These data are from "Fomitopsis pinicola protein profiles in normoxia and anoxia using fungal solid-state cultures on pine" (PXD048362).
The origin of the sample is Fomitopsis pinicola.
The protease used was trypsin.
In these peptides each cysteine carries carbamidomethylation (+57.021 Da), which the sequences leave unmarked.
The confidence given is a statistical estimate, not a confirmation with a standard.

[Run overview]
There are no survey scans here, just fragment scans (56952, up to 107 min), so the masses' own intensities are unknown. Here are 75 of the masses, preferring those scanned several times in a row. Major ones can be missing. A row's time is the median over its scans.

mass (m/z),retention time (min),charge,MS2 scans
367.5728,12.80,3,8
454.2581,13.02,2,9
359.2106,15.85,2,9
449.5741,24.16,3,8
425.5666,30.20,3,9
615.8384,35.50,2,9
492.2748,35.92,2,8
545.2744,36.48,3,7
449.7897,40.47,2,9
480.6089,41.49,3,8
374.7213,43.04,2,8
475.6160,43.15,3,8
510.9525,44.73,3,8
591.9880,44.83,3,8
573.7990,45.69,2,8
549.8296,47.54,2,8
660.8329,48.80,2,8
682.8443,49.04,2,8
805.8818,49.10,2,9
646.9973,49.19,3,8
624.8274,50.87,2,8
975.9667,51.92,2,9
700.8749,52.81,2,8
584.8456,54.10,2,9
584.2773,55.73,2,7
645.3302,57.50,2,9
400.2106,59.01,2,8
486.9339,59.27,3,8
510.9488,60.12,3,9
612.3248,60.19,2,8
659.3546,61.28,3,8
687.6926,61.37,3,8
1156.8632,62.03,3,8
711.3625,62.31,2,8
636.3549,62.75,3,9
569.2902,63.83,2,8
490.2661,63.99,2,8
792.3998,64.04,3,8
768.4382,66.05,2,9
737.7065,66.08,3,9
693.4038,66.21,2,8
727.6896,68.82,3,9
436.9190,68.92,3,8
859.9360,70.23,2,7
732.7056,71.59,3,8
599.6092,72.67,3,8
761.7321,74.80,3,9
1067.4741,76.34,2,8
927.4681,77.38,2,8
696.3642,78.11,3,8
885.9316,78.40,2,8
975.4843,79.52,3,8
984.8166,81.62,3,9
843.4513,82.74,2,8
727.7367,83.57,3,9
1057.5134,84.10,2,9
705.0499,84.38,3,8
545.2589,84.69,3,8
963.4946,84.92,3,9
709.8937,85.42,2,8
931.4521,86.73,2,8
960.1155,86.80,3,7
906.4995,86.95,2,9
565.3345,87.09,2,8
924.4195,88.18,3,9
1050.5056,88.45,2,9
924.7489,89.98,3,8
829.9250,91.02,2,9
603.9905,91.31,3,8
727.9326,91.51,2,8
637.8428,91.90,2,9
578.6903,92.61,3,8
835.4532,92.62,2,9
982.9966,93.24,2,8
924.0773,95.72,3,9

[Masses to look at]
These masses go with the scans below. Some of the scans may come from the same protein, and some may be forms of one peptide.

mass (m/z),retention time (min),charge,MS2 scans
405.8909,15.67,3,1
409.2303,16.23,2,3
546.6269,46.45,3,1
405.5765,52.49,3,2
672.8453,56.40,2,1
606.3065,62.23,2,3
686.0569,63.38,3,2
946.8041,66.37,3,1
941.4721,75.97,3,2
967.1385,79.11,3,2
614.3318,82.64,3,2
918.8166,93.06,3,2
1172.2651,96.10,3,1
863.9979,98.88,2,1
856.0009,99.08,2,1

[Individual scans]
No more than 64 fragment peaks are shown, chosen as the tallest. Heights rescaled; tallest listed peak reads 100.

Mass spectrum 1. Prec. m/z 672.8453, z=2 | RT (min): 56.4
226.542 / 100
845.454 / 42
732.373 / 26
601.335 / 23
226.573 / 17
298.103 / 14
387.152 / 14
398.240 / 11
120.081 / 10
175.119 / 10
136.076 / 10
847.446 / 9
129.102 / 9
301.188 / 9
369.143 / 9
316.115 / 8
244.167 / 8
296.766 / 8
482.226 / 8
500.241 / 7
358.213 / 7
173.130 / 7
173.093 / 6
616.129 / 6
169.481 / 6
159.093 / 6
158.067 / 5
Leading candidate: EADAILMGSVGGPK 0.99
Fragment matches:
226.542 / 100 [?]
845.454 / 42 [y9]
732.373 / 26 [y8]
601.335 / 23 [y7]
226.573 / 17 [?]
298.103 / 14 [b3-18]
387.152 / 14 [b4]
398.240 / 11 [?]
120.081 / 10 [?]
175.119 / 10 [?]
136.076 / 10 [?]
847.446 / 9 [?]
129.102 / 9 [y1-18]
301.188 / 9 [y3]
369.143 / 9 [b4-18]
316.115 / 8 [b3]
244.167 / 8 [y2]
296.766 / 8 [?]
482.226 / 8 [b5-18]
500.241 / 7 [b5]
358.213 / 7 [y4]
173.130 / 7 [?]
173.093 / 6 [a2]
616.129 / 6 [?]
169.481 / 6 [?]
159.093 / 6 [?]
158.067 / 5 [?]

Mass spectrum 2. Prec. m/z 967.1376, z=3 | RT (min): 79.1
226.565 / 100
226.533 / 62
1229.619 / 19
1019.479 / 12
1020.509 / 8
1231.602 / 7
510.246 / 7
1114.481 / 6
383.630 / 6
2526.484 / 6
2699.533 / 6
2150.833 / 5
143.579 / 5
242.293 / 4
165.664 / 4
Leading candidate: LEEHLFGGCAIDATGVPLPDSTLQACK 0.60; alternatively another sequence or form 0.40
Fragment matches:
226.565 / 100 [?]
226.533 / 62 [?]
1229.619 / 19 [y11]
1019.479 / 12 [y9]
1020.509 / 8 [?]
1231.602 / 7 [?]
510.246 / 7 [y9^2]
1114.481 / 6 [b10]
383.630 / 6 [?]
2526.484 / 6 [?]
2699.533 / 6 [?]
2150.833 / 5 [?]
143.579 / 5 [?]
242.293 / 4 [?]
165.664 / 4 [?]

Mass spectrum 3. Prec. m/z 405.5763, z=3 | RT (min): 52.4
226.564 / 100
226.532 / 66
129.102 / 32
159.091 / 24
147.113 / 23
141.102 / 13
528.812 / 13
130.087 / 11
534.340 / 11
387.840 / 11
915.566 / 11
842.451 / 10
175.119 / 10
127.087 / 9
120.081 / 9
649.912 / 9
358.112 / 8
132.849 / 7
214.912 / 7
Leading candidate: unidentified

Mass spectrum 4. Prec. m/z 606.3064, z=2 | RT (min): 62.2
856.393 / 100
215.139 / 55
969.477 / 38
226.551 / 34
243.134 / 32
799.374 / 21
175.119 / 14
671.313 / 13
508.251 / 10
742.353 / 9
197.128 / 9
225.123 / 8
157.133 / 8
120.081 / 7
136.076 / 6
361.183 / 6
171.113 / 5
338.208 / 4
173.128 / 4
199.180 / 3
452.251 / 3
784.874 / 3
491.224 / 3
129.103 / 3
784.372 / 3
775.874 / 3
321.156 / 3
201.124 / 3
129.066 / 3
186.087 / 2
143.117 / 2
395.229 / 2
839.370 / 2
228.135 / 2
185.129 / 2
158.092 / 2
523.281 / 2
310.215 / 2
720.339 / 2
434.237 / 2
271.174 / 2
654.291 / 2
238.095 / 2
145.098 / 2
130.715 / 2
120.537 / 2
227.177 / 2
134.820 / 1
Leading candidate: ELIGGAYFGER 0.99
Fragment matches:
856.393 / 100 [y8]
215.139 / 55 [a2]
969.477 / 38 [y9]
226.551 / 34 [?]
243.134 / 32 [b2]
799.374 / 21 [y7]
175.119 / 14 [y1]
671.313 / 13 [y5]
508.251 / 10 [y4]
742.353 / 9 [y6]
197.128 / 9 [?]
225.123 / 8 [b2-18]
157.133 / 8 [?]
120.081 / 7 [F immonium]
136.076 / 6 [Y immonium]
361.183 / 6 [y3]
171.113 / 5 [IG internal]
338.208 / 4 [b3-18]
173.128 / 4 [?]
199.180 / 3 [LI-28 internal]
452.251 / 3 [b5-18]
784.874 / 3 [?]
491.224 / 3 [y4-17]
129.103 / 3 [?]
784.372 / 3 [?]
775.874 / 3 [?]
321.156 / 3 [?]
201.124 / 3 [?]
129.066 / 3 [GA internal]
186.087 / 2 [GGA internal]
143.117 / 2 [IG-28 internal]
395.229 / 2 [b4-18]
839.370 / 2 [y8-17]
228.135 / 2 [IGG internal]
185.129 / 2 [?]
158.092 / 2 [y1-17]
523.281 / 2 [?]
310.215 / 2 [?]
720.339 / 2 [?]
434.237 / 2 [?]
271.174 / 2 [?]
654.291 / 2 [y5-17]
238.095 / 2 [?]
145.098 / 2 [?]
130.715 / 2 [?]
120.537 / 2 [?]
227.177 / 2 [LI internal]
134.820 / 1 [?]

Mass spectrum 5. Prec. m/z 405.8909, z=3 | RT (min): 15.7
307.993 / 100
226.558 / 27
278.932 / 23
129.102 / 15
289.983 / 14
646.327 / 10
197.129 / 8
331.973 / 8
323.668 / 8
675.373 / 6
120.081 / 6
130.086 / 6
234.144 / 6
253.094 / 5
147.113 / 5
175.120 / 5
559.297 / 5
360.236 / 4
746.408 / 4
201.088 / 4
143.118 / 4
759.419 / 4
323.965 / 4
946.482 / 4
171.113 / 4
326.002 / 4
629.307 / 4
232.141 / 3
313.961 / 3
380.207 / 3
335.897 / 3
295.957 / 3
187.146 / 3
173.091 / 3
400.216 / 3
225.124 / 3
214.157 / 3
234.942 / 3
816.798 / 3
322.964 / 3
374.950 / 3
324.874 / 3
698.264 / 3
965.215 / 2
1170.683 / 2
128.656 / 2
Leading candidate: LGVAEAPTKDSK 0.90
Fragment matches:
307.993 / 100 [?]
226.558 / 27 [?]
278.932 / 23 [?]
129.102 / 15 [y1-18]
289.983 / 14 [?]
646.327 / 10 [?]
197.129 / 8 [?]
331.973 / 8 [?]
323.668 / 8 [?]
675.373 / 6 [y6]
120.081 / 6 [?]
130.086 / 6 [y1-17]
234.144 / 6 [y2]
253.094 / 5 [?]
147.113 / 5 [y1]
175.120 / 5 [?]
559.297 / 5 [?]
360.236 / 4 [?]
746.408 / 4 [y7]
201.088 / 4 [?]
143.118 / 4 [a2]
759.419 / 4 [?]
323.965 / 4 [?]
946.482 / 4 [y9]
171.113 / 4 [b2]
326.002 / 4 [?]
629.307 / 4 [?]
232.141 / 3 [?]
313.961 / 3 [?]
380.207 / 3 [?]
335.897 / 3 [?]
295.957 / 3 [?]
187.146 / 3 [?]
173.091 / 3 [?]
400.216 / 3 [precursor-17^3]
225.124 / 3 [?]
214.157 / 3 [?]
234.942 / 3 [?]
816.798 / 3 [?]
322.964 / 3 [?]
374.950 / 3 [?]
324.874 / 3 [?]
698.264 / 3 [?]
965.215 / 2 [?]
1170.683 / 2 [?]
128.656 / 2 [?]

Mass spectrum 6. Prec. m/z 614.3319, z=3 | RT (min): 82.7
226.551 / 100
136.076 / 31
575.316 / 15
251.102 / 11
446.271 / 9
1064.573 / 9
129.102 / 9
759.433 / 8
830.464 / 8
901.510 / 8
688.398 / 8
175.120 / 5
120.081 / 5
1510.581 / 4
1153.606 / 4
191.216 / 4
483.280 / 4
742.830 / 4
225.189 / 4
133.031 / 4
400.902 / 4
Leading candidate: YSLGLDKYAAAIETAVR 0.99
Fragment matches:
226.551 / 100 [?]
136.076 / 31 [Y immonium]
575.316 / 15 [y5]
251.102 / 11 [b2]
446.271 / 9 [y4]
1064.573 / 9 [y10]
129.102 / 9 [?]
759.433 / 8 [y7]
830.464 / 8 [y8]
901.510 / 8 [y9]
688.398 / 8 [y6]
175.120 / 5 [y1]
120.081 / 5 [?]
1510.581 / 4 [?]
1153.606 / 4 [?]
191.216 / 4 [?]
483.280 / 4 [?]
742.830 / 4 [?]
225.189 / 4 [?]
133.031 / 4 [?]
400.902 / 4 [?]

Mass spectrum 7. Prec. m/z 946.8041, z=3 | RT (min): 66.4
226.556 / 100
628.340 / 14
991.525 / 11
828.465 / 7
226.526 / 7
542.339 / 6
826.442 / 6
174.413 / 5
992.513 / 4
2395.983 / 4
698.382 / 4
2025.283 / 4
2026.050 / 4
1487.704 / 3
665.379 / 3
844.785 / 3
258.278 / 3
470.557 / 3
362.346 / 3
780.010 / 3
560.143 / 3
Leading candidate: KELGQAAQPDVAYDTM[Oxidation]IYSIPEVQR 0.60; alternatively another sequence or form 0.40
Fragment matches:
226.556 / 100 [?]
628.340 / 14 [y5]
991.525 / 11 [y8]
828.465 / 7 [y7]
226.526 / 7 [?]
542.339 / 6 [?]
826.442 / 6 [b8]
174.413 / 5 [?]
992.513 / 4 [?]
2395.983 / 4 [?]
698.382 / 4 [b7]
2025.283 / 4 [?]
2026.050 / 4 [?]
1487.704 / 3 [?]
665.379 / 3 [?]
844.785 / 3 [?]
258.278 / 3 [?]
470.557 / 3 [?]
362.346 / 3 [?]
780.010 / 3 [?]
560.143 / 3 [?]

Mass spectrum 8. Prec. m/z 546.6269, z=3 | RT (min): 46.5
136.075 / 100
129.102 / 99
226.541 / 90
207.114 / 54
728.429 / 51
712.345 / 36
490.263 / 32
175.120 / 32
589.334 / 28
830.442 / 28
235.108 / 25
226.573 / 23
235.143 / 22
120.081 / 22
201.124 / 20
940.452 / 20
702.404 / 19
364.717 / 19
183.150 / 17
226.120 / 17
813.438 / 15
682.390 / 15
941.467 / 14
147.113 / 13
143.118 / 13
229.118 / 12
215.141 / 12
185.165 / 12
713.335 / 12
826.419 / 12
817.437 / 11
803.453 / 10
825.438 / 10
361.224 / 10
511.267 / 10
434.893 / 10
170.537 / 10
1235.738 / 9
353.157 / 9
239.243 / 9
Leading candidate: KVLDNKDIGGFEFR 0.90
Fragment matches:
136.075 / 100 [?]
129.102 / 99 [?]
226.541 / 90 [?]
207.114 / 54 [?]
728.429 / 51 [?]
712.345 / 36 [y6]
490.263 / 32 [?]
175.120 / 32 [y1]
589.334 / 28 [?]
830.442 / 28 [?]
235.108 / 25 [?]
226.573 / 23 [?]
235.143 / 22 [?]
120.081 / 22 [F immonium]
201.124 / 20 [?]
940.452 / 20 [y8]
702.404 / 19 [?]
364.717 / 19 [?]
183.150 / 17 [?]
226.120 / 17 [y3^2]
813.438 / 15 [b7]
682.390 / 15 [?]
941.467 / 14 [?]
147.113 / 13 [?]
143.118 / 13 [?]
229.118 / 12 [?]
215.141 / 12 [?]
185.165 / 12 [?]
713.335 / 12 [?]
826.419 / 12 [?]
817.437 / 11 [?]
803.453 / 10 [?]
825.438 / 10 [y7]
361.224 / 10 [?]
511.267 / 10 [?]
434.893 / 10 [?]
170.537 / 10 [?]
1235.738 / 9 [?]
353.157 / 9 [?]
239.243 / 9 [?]

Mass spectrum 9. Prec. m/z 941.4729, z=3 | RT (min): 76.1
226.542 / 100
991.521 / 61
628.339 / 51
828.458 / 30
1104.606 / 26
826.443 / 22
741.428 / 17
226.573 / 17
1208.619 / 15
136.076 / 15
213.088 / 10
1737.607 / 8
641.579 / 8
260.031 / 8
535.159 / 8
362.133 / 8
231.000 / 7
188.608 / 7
Leading candidate: KELGQAAQPDVAYDTMIYSIPEVQR 0.90
Fragment matches:
226.542 / 100 [?]
991.521 / 61 [y8]
628.339 / 51 [y5]
828.458 / 30 [y7]
1104.606 / 26 [y9]
826.443 / 22 [b8]
741.428 / 17 [y6]
226.573 / 17 [?]
1208.619 / 15 [b12]
136.076 / 15 [Y immonium]
213.088 / 10 [PD internal]
1737.607 / 8 [?]
641.579 / 8 [?]
260.031 / 8 [?]
535.159 / 8 [?]
362.133 / 8 [?]
231.000 / 7 [?]
188.608 / 7 [?]

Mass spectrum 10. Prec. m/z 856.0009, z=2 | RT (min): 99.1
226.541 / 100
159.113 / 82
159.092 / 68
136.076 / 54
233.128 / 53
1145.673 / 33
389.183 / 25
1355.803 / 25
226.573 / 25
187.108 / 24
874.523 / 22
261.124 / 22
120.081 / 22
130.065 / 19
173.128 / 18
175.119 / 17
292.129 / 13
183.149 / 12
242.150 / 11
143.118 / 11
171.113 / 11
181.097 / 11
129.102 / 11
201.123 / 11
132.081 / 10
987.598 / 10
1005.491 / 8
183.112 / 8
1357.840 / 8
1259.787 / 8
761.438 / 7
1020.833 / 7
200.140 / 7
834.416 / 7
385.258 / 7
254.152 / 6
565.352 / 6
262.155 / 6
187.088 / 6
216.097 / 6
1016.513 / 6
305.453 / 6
Leading candidate: GIANPIGTILSAAMLLR 0.99
Fragment matches:
226.541 / 100 [?]
159.113 / 82 [?]
159.092 / 68 [?]
136.076 / 54 [?]
233.128 / 53 [?]
1145.673 / 33 [y11]
389.183 / 25 [?]
1355.803 / 25 [y13]
226.573 / 25 [?]
187.108 / 24 [?]
874.523 / 22 [y8]
261.124 / 22 [?]
120.081 / 22 [?]
130.065 / 19 [?]
173.128 / 18 [?]
175.119 / 17 [y1]
292.129 / 13 [?]
183.149 / 12 [?]
242.150 / 11 [b3]
143.118 / 11 [a2]
171.113 / 11 [b2]
181.097 / 11 [?]
129.102 / 11 [?]
201.123 / 11 [?]
132.081 / 10 [?]
987.598 / 10 [y9]
1005.491 / 8 [?]
183.112 / 8 [?]
1357.840 / 8 [?]
1259.787 / 8 [?]
761.438 / 7 [y7]
1020.833 / 7 [?]
200.140 / 7 [?]
834.416 / 7 [?]
385.258 / 7 [?]
254.152 / 6 [?]
565.352 / 6 [?]
262.155 / 6 [?]
187.088 / 6 [?]
216.097 / 6 [?]
1016.513 / 6 [?]
305.453 / 6 [?]

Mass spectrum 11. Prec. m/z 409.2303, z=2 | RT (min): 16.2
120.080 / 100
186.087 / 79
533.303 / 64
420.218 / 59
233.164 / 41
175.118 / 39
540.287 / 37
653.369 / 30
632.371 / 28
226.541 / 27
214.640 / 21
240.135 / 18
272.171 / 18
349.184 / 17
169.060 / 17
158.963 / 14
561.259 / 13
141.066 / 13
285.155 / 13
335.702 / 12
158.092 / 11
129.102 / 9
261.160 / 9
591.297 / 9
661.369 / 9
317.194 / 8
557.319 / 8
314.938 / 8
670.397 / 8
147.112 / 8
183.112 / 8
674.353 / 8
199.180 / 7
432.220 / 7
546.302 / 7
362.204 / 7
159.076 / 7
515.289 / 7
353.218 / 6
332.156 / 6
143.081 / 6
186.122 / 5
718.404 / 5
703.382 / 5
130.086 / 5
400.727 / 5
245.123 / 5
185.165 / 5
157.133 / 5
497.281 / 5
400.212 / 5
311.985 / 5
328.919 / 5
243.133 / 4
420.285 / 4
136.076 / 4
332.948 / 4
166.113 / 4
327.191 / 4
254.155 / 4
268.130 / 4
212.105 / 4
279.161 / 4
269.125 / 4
Leading candidate: ANVLASSR 0.99
Fragment matches:
120.080 / 100 [?]
186.087 / 79 [b2]
533.303 / 64 [y5]
420.218 / 59 [y4]
233.164 / 41 [?]
175.118 / 39 [y1]
540.287 / 37 [?]
653.369 / 30 [?]
632.371 / 28 [y6]
226.541 / 27 [?]
214.640 / 21 [?]
240.135 / 18 [?]
272.171 / 18 [?]
349.184 / 17 [y3]
169.060 / 17 [b2-17]
158.963 / 14 [?]
561.259 / 13 [?]
141.066 / 13 [?]
285.155 / 13 [b3]
335.702 / 12 [?]
158.092 / 11 [a2]
129.102 / 9 [?]
261.160 / 9 [?]
591.297 / 9 [?]
661.369 / 9 [?]
317.194 / 8 [?]
557.319 / 8 [?]
314.938 / 8 [?]
670.397 / 8 [?]
147.112 / 8 [?]
183.112 / 8 [?]
674.353 / 8 [?]
199.180 / 7 [?]
432.220 / 7 [?]
546.302 / 7 [?]
362.204 / 7 [?]
159.076 / 7 [?]
515.289 / 7 [y5-18]
353.218 / 6 [?]
332.156 / 6 [y3-17]
143.081 / 6 [?]
186.122 / 5 [?]
718.404 / 5 [?]
703.382 / 5 [?]
130.086 / 5 [?]
400.727 / 5 [?]
245.123 / 5 [y2-17]
185.165 / 5 [?]
157.133 / 5 [?]
497.281 / 5 [?]
400.212 / 5 [?]
311.985 / 5 [?]
328.919 / 5 [?]
243.133 / 4 [?]
420.285 / 4 [?]
136.076 / 4 [?]
332.948 / 4 [?]
166.113 / 4 [?]
327.191 / 4 [?]
254.155 / 4 [?]
268.130 / 4 [b3-17]
212.105 / 4 [?]
279.161 / 4 [?]
269.125 / 4 [?]

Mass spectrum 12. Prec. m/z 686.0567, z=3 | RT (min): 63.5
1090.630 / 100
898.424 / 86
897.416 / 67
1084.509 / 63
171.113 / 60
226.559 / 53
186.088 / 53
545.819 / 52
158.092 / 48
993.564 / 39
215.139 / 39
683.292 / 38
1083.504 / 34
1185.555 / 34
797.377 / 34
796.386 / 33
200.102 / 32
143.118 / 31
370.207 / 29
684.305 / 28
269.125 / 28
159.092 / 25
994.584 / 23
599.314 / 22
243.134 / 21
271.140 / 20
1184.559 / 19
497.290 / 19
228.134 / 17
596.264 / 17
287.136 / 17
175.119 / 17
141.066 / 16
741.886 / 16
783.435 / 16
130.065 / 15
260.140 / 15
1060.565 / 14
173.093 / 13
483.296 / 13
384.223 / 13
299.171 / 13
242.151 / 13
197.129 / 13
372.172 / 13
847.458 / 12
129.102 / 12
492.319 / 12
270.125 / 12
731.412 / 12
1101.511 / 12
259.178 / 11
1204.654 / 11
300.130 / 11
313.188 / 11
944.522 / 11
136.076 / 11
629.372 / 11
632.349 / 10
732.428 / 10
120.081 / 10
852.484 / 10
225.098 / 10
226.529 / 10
Leading candidate: VAAQIALNANPPLAIHSIDK 0.90
Fragment matches:
1090.630 / 100 [y10]
898.424 / 86 [?]
897.416 / 67 [?]
1084.509 / 63 [?]
171.113 / 60 [b2]
226.559 / 53 [?]
186.088 / 53 [?]
545.819 / 52 [y10^2]
158.092 / 48 [?]
993.564 / 39 [y9]
215.139 / 39 [?]
683.292 / 38 [?]
1083.504 / 34 [?]
1185.555 / 34 [?]
797.377 / 34 [?]
796.386 / 33 [?]
200.102 / 32 [?]
143.118 / 31 [a2]
370.207 / 29 [b4]
684.305 / 28 [?]
269.125 / 28 [?]
159.092 / 25 [?]
994.584 / 23 [?]
599.314 / 22 [y5]
243.134 / 21 [?]
271.140 / 20 [AAQ internal]
1184.559 / 19 [?]
497.290 / 19 [y9^2]
228.134 / 17 [?]
596.264 / 17 [?]
287.136 / 17 [?]
175.119 / 17 [?]
141.066 / 16 [?]
741.886 / 16 [?]
783.435 / 16 [y7]
130.065 / 15 [?]
260.140 / 15 [?]
1060.565 / 14 [?]
173.093 / 13 [?]
483.296 / 13 [b5]
384.223 / 13 [AAQI internal]
299.171 / 13 [ALN internal]
242.151 / 13 [b3]
197.129 / 13 [?]
372.172 / 13 [?]
847.458 / 12 [?]
129.102 / 12 [y1-18]
492.319 / 12 [PPLAI internal]
270.125 / 12 [?]
731.412 / 12 [?]
1101.511 / 12 [?]
259.178 / 11 [?]
1204.654 / 11 [y11]
300.130 / 11 [NAN internal]
313.188 / 11 [AQI internal]
944.522 / 11 [?]
136.076 / 11 [?]
629.372 / 11 [PPLAIH internal]
632.349 / 10 [?]
732.428 / 10 [?]
120.081 / 10 [?]
852.484 / 10 [b9]
225.098 / 10 [?]
226.529 / 10 [?]
Looks chimeric with: NATWTLSNFCR (2+, m/z 685.32): 175.119 is y1, 186.088 is b2, 287.136 is b3, 596.264 is y4, 683.292 is y5, 1083.504 is y8, 1184.559 is y9

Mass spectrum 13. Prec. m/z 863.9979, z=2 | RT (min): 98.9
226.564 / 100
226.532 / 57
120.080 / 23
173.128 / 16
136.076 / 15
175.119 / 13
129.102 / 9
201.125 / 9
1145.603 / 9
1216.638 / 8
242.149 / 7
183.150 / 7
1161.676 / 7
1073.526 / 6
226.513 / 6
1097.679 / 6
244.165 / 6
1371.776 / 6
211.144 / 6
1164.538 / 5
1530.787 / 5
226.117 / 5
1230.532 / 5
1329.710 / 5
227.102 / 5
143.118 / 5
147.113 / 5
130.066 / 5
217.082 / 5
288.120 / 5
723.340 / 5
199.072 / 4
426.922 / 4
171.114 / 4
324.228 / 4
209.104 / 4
Against scan 10, the neutral mass is about 15.99 Da heavier. Shared peaks include scan 10's b2, b3 and y1. Moved by the same mass: that scan's y11 to 1161.676, y13 to 1371.776.
Leading candidate: GIANPIGTILSAAM[Oxidation]LLR 0.90
Fragment matches:
226.564 / 100 [?]
226.532 / 57 [?]
120.080 / 23 [?]
173.128 / 16 [?]
136.076 / 15 [?]
175.119 / 13 [y1]
129.102 / 9 [?]
201.125 / 9 [?]
1145.603 / 9 [?]
1216.638 / 8 [?]
242.149 / 7 [b3]
183.150 / 7 [?]
1161.676 / 7 [y11]
1073.526 / 6 [?]
226.513 / 6 [?]
1097.679 / 6 [?]
244.165 / 6 [?]
1371.776 / 6 [y13]
211.144 / 6 [?]
1164.538 / 5 [?]
1530.787 / 5 [?]
226.117 / 5 [?]
1230.532 / 5 [?]
1329.710 / 5 [?]
227.102 / 5 [?]
143.118 / 5 [a2]
147.113 / 5 [?]
130.066 / 5 [?]
217.082 / 5 [?]
288.120 / 5 [?]
723.340 / 5 [?]
199.072 / 4 [?]
426.922 / 4 [?]
171.114 / 4 [b2]
324.228 / 4 [?]
209.104 / 4 [?]

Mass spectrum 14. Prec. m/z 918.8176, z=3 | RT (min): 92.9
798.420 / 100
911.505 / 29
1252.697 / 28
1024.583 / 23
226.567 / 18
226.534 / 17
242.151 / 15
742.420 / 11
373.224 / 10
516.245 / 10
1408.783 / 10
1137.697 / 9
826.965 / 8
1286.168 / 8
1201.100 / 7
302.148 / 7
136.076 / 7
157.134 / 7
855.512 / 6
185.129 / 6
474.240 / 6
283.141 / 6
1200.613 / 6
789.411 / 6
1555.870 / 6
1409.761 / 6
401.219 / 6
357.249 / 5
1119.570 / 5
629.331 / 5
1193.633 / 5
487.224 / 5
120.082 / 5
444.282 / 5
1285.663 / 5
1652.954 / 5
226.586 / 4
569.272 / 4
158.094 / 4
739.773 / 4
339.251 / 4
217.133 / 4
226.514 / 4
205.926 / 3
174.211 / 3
Leading candidate: ALGLYANIRPCNFASDSLLAYSPLK 0.90
Fragment matches:
798.420 / 100 [?]
911.505 / 29 [?]
1252.697 / 28 [?]
1024.583 / 23 [?]
226.567 / 18 [?]
226.534 / 17 [?]
242.151 / 15 [b3]
742.420 / 11 [?]
373.224 / 10 [?]
516.245 / 10 [?]
1408.783 / 10 [?]
1137.697 / 9 [?]
826.965 / 8 [?]
1286.168 / 8 [y23^2 iso1]
1201.100 / 7 [?]
302.148 / 7 [?]
136.076 / 7 [Y immonium]
157.134 / 7 [a2]
855.512 / 6 [?]
185.129 / 6 [b2]
474.240 / 6 [?]
283.141 / 6 [?]
1200.613 / 6 [y21^2]
789.411 / 6 [?]
1555.870 / 6 [?]
1409.761 / 6 [?]
401.219 / 6 [?]
357.249 / 5 [y3]
1119.570 / 5 [?]
629.331 / 5 [?]
1193.633 / 5 [y11]
487.224 / 5 [?]
120.082 / 5 [F immonium]
444.282 / 5 [y4]
1285.663 / 5 [y23^2]
1652.954 / 5 [?]
226.586 / 4 [?]
569.272 / 4 [?]
158.094 / 4 [?]
739.773 / 4 [?]
339.251 / 4 [?]
217.133 / 4 [?]
226.514 / 4 [?]
205.926 / 3 [?]
174.211 / 3 [?]
Looks chimeric with: NAPFGVDLLIPQVGGNAR (2+, m/z 919.50): 283.141 is b3, 474.240 is y5, 798.420 is y8, 911.505 is y9, 1252.697 is y12, 1555.870 is y15

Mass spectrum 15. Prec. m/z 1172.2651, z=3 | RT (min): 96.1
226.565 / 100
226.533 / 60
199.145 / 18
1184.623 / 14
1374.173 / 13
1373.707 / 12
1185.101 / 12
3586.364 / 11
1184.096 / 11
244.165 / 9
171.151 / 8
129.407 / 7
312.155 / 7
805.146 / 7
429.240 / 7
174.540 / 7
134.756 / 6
Leading candidate: VVVETLQSEYPQLTLDHTLVDSASMVMVANPK 0.60; alternatively another sequence or form 0.40
Fragment matches:
226.565 / 100 [?]
226.533 / 60 [?]
199.145 / 18 [b2]
1184.623 / 14 [?]
1374.173 / 13 [?]
1373.707 / 12 [b12]
1185.101 / 12 [?]
3586.364 / 11 [?]
1184.096 / 11 [y22^2]
244.165 / 9 [y2]
171.151 / 8 [a2]
129.407 / 7 [?]
312.155 / 7 [?]
805.146 / 7 [?]
429.240 / 7 [y4]
174.540 / 7 [?]
134.756 / 6 [?]

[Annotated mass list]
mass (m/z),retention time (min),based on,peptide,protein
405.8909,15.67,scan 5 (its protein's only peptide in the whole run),LGVAEAPTKDSK,Thioredoxin domain-containing protein (S8E8V9) (rests on one peptide)
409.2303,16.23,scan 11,ANVLASSR,3-isopropylmalate dehydrogenase (S8FBQ9)
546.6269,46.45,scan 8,KVLDNKDIGGFEFR,3-isopropylmalate dehydrogenase (S8FBQ9)
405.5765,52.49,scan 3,unknown,-
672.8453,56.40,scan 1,EADAILMGSVGGPK,3-isopropylmalate dehydrogenase (S8FBQ9)
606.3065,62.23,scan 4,ELIGGAYFGER,3-isopropylmalate dehydrogenase (S8FBQ9)
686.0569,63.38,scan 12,VAAQIALNANPPLAIHSIDK,3-isopropylmalate dehydrogenase (S8FBQ9)
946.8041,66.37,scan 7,KELGQAAQPDVAYDTM[Oxidation]IYSIPEVQR (uncertain),"3-isopropylmalate dehydrogenase (S8FBQ9), if the peptide is right"
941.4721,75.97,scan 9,KELGQAAQPDVAYDTMIYSIPEVQR,3-isopropylmalate dehydrogenase (S8FBQ9)
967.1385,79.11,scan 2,LEEHLFGGCAIDATGVPLPDSTLQACK (uncertain),"3-isopropylmalate dehydrogenase (S8FBQ9), if the peptide is right"
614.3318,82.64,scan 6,YSLGLDKYAAAIETAVR,3-isopropylmalate dehydrogenase (S8FBQ9)
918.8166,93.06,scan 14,ALGLYANIRPCNFASDSLLAYSPLK,3-isopropylmalate dehydrogenase (S8FBQ9)
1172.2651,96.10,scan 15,VVVETLQSEYPQLTLDHTLVDSASMVMVANPK (uncertain),"3-isopropylmalate dehydrogenase (S8FBQ9), if the peptide is right"
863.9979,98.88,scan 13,GIANPIGTILSAAM[Oxidation]LLR,3-isopropylmalate dehydrogenase (S8FBQ9)
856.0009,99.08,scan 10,GIANPIGTILSAAMLLR,3-isopropylmalate dehydrogenase (S8FBQ9)

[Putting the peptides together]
- Scans 1, 4, 6, 8, 9, 10, 11, 12, 13 and 14: 9 peptides of 3-isopropylmalate dehydrogenase (FOMPIDRAFT_1025558, S8FBQ9, Fomitopsis schrenkii). These scans cover residues 69-82, 101-125, 139-174, 178-205 and 311-358 of its 384 residues. Scans 2, 7 and 15 may belong here too.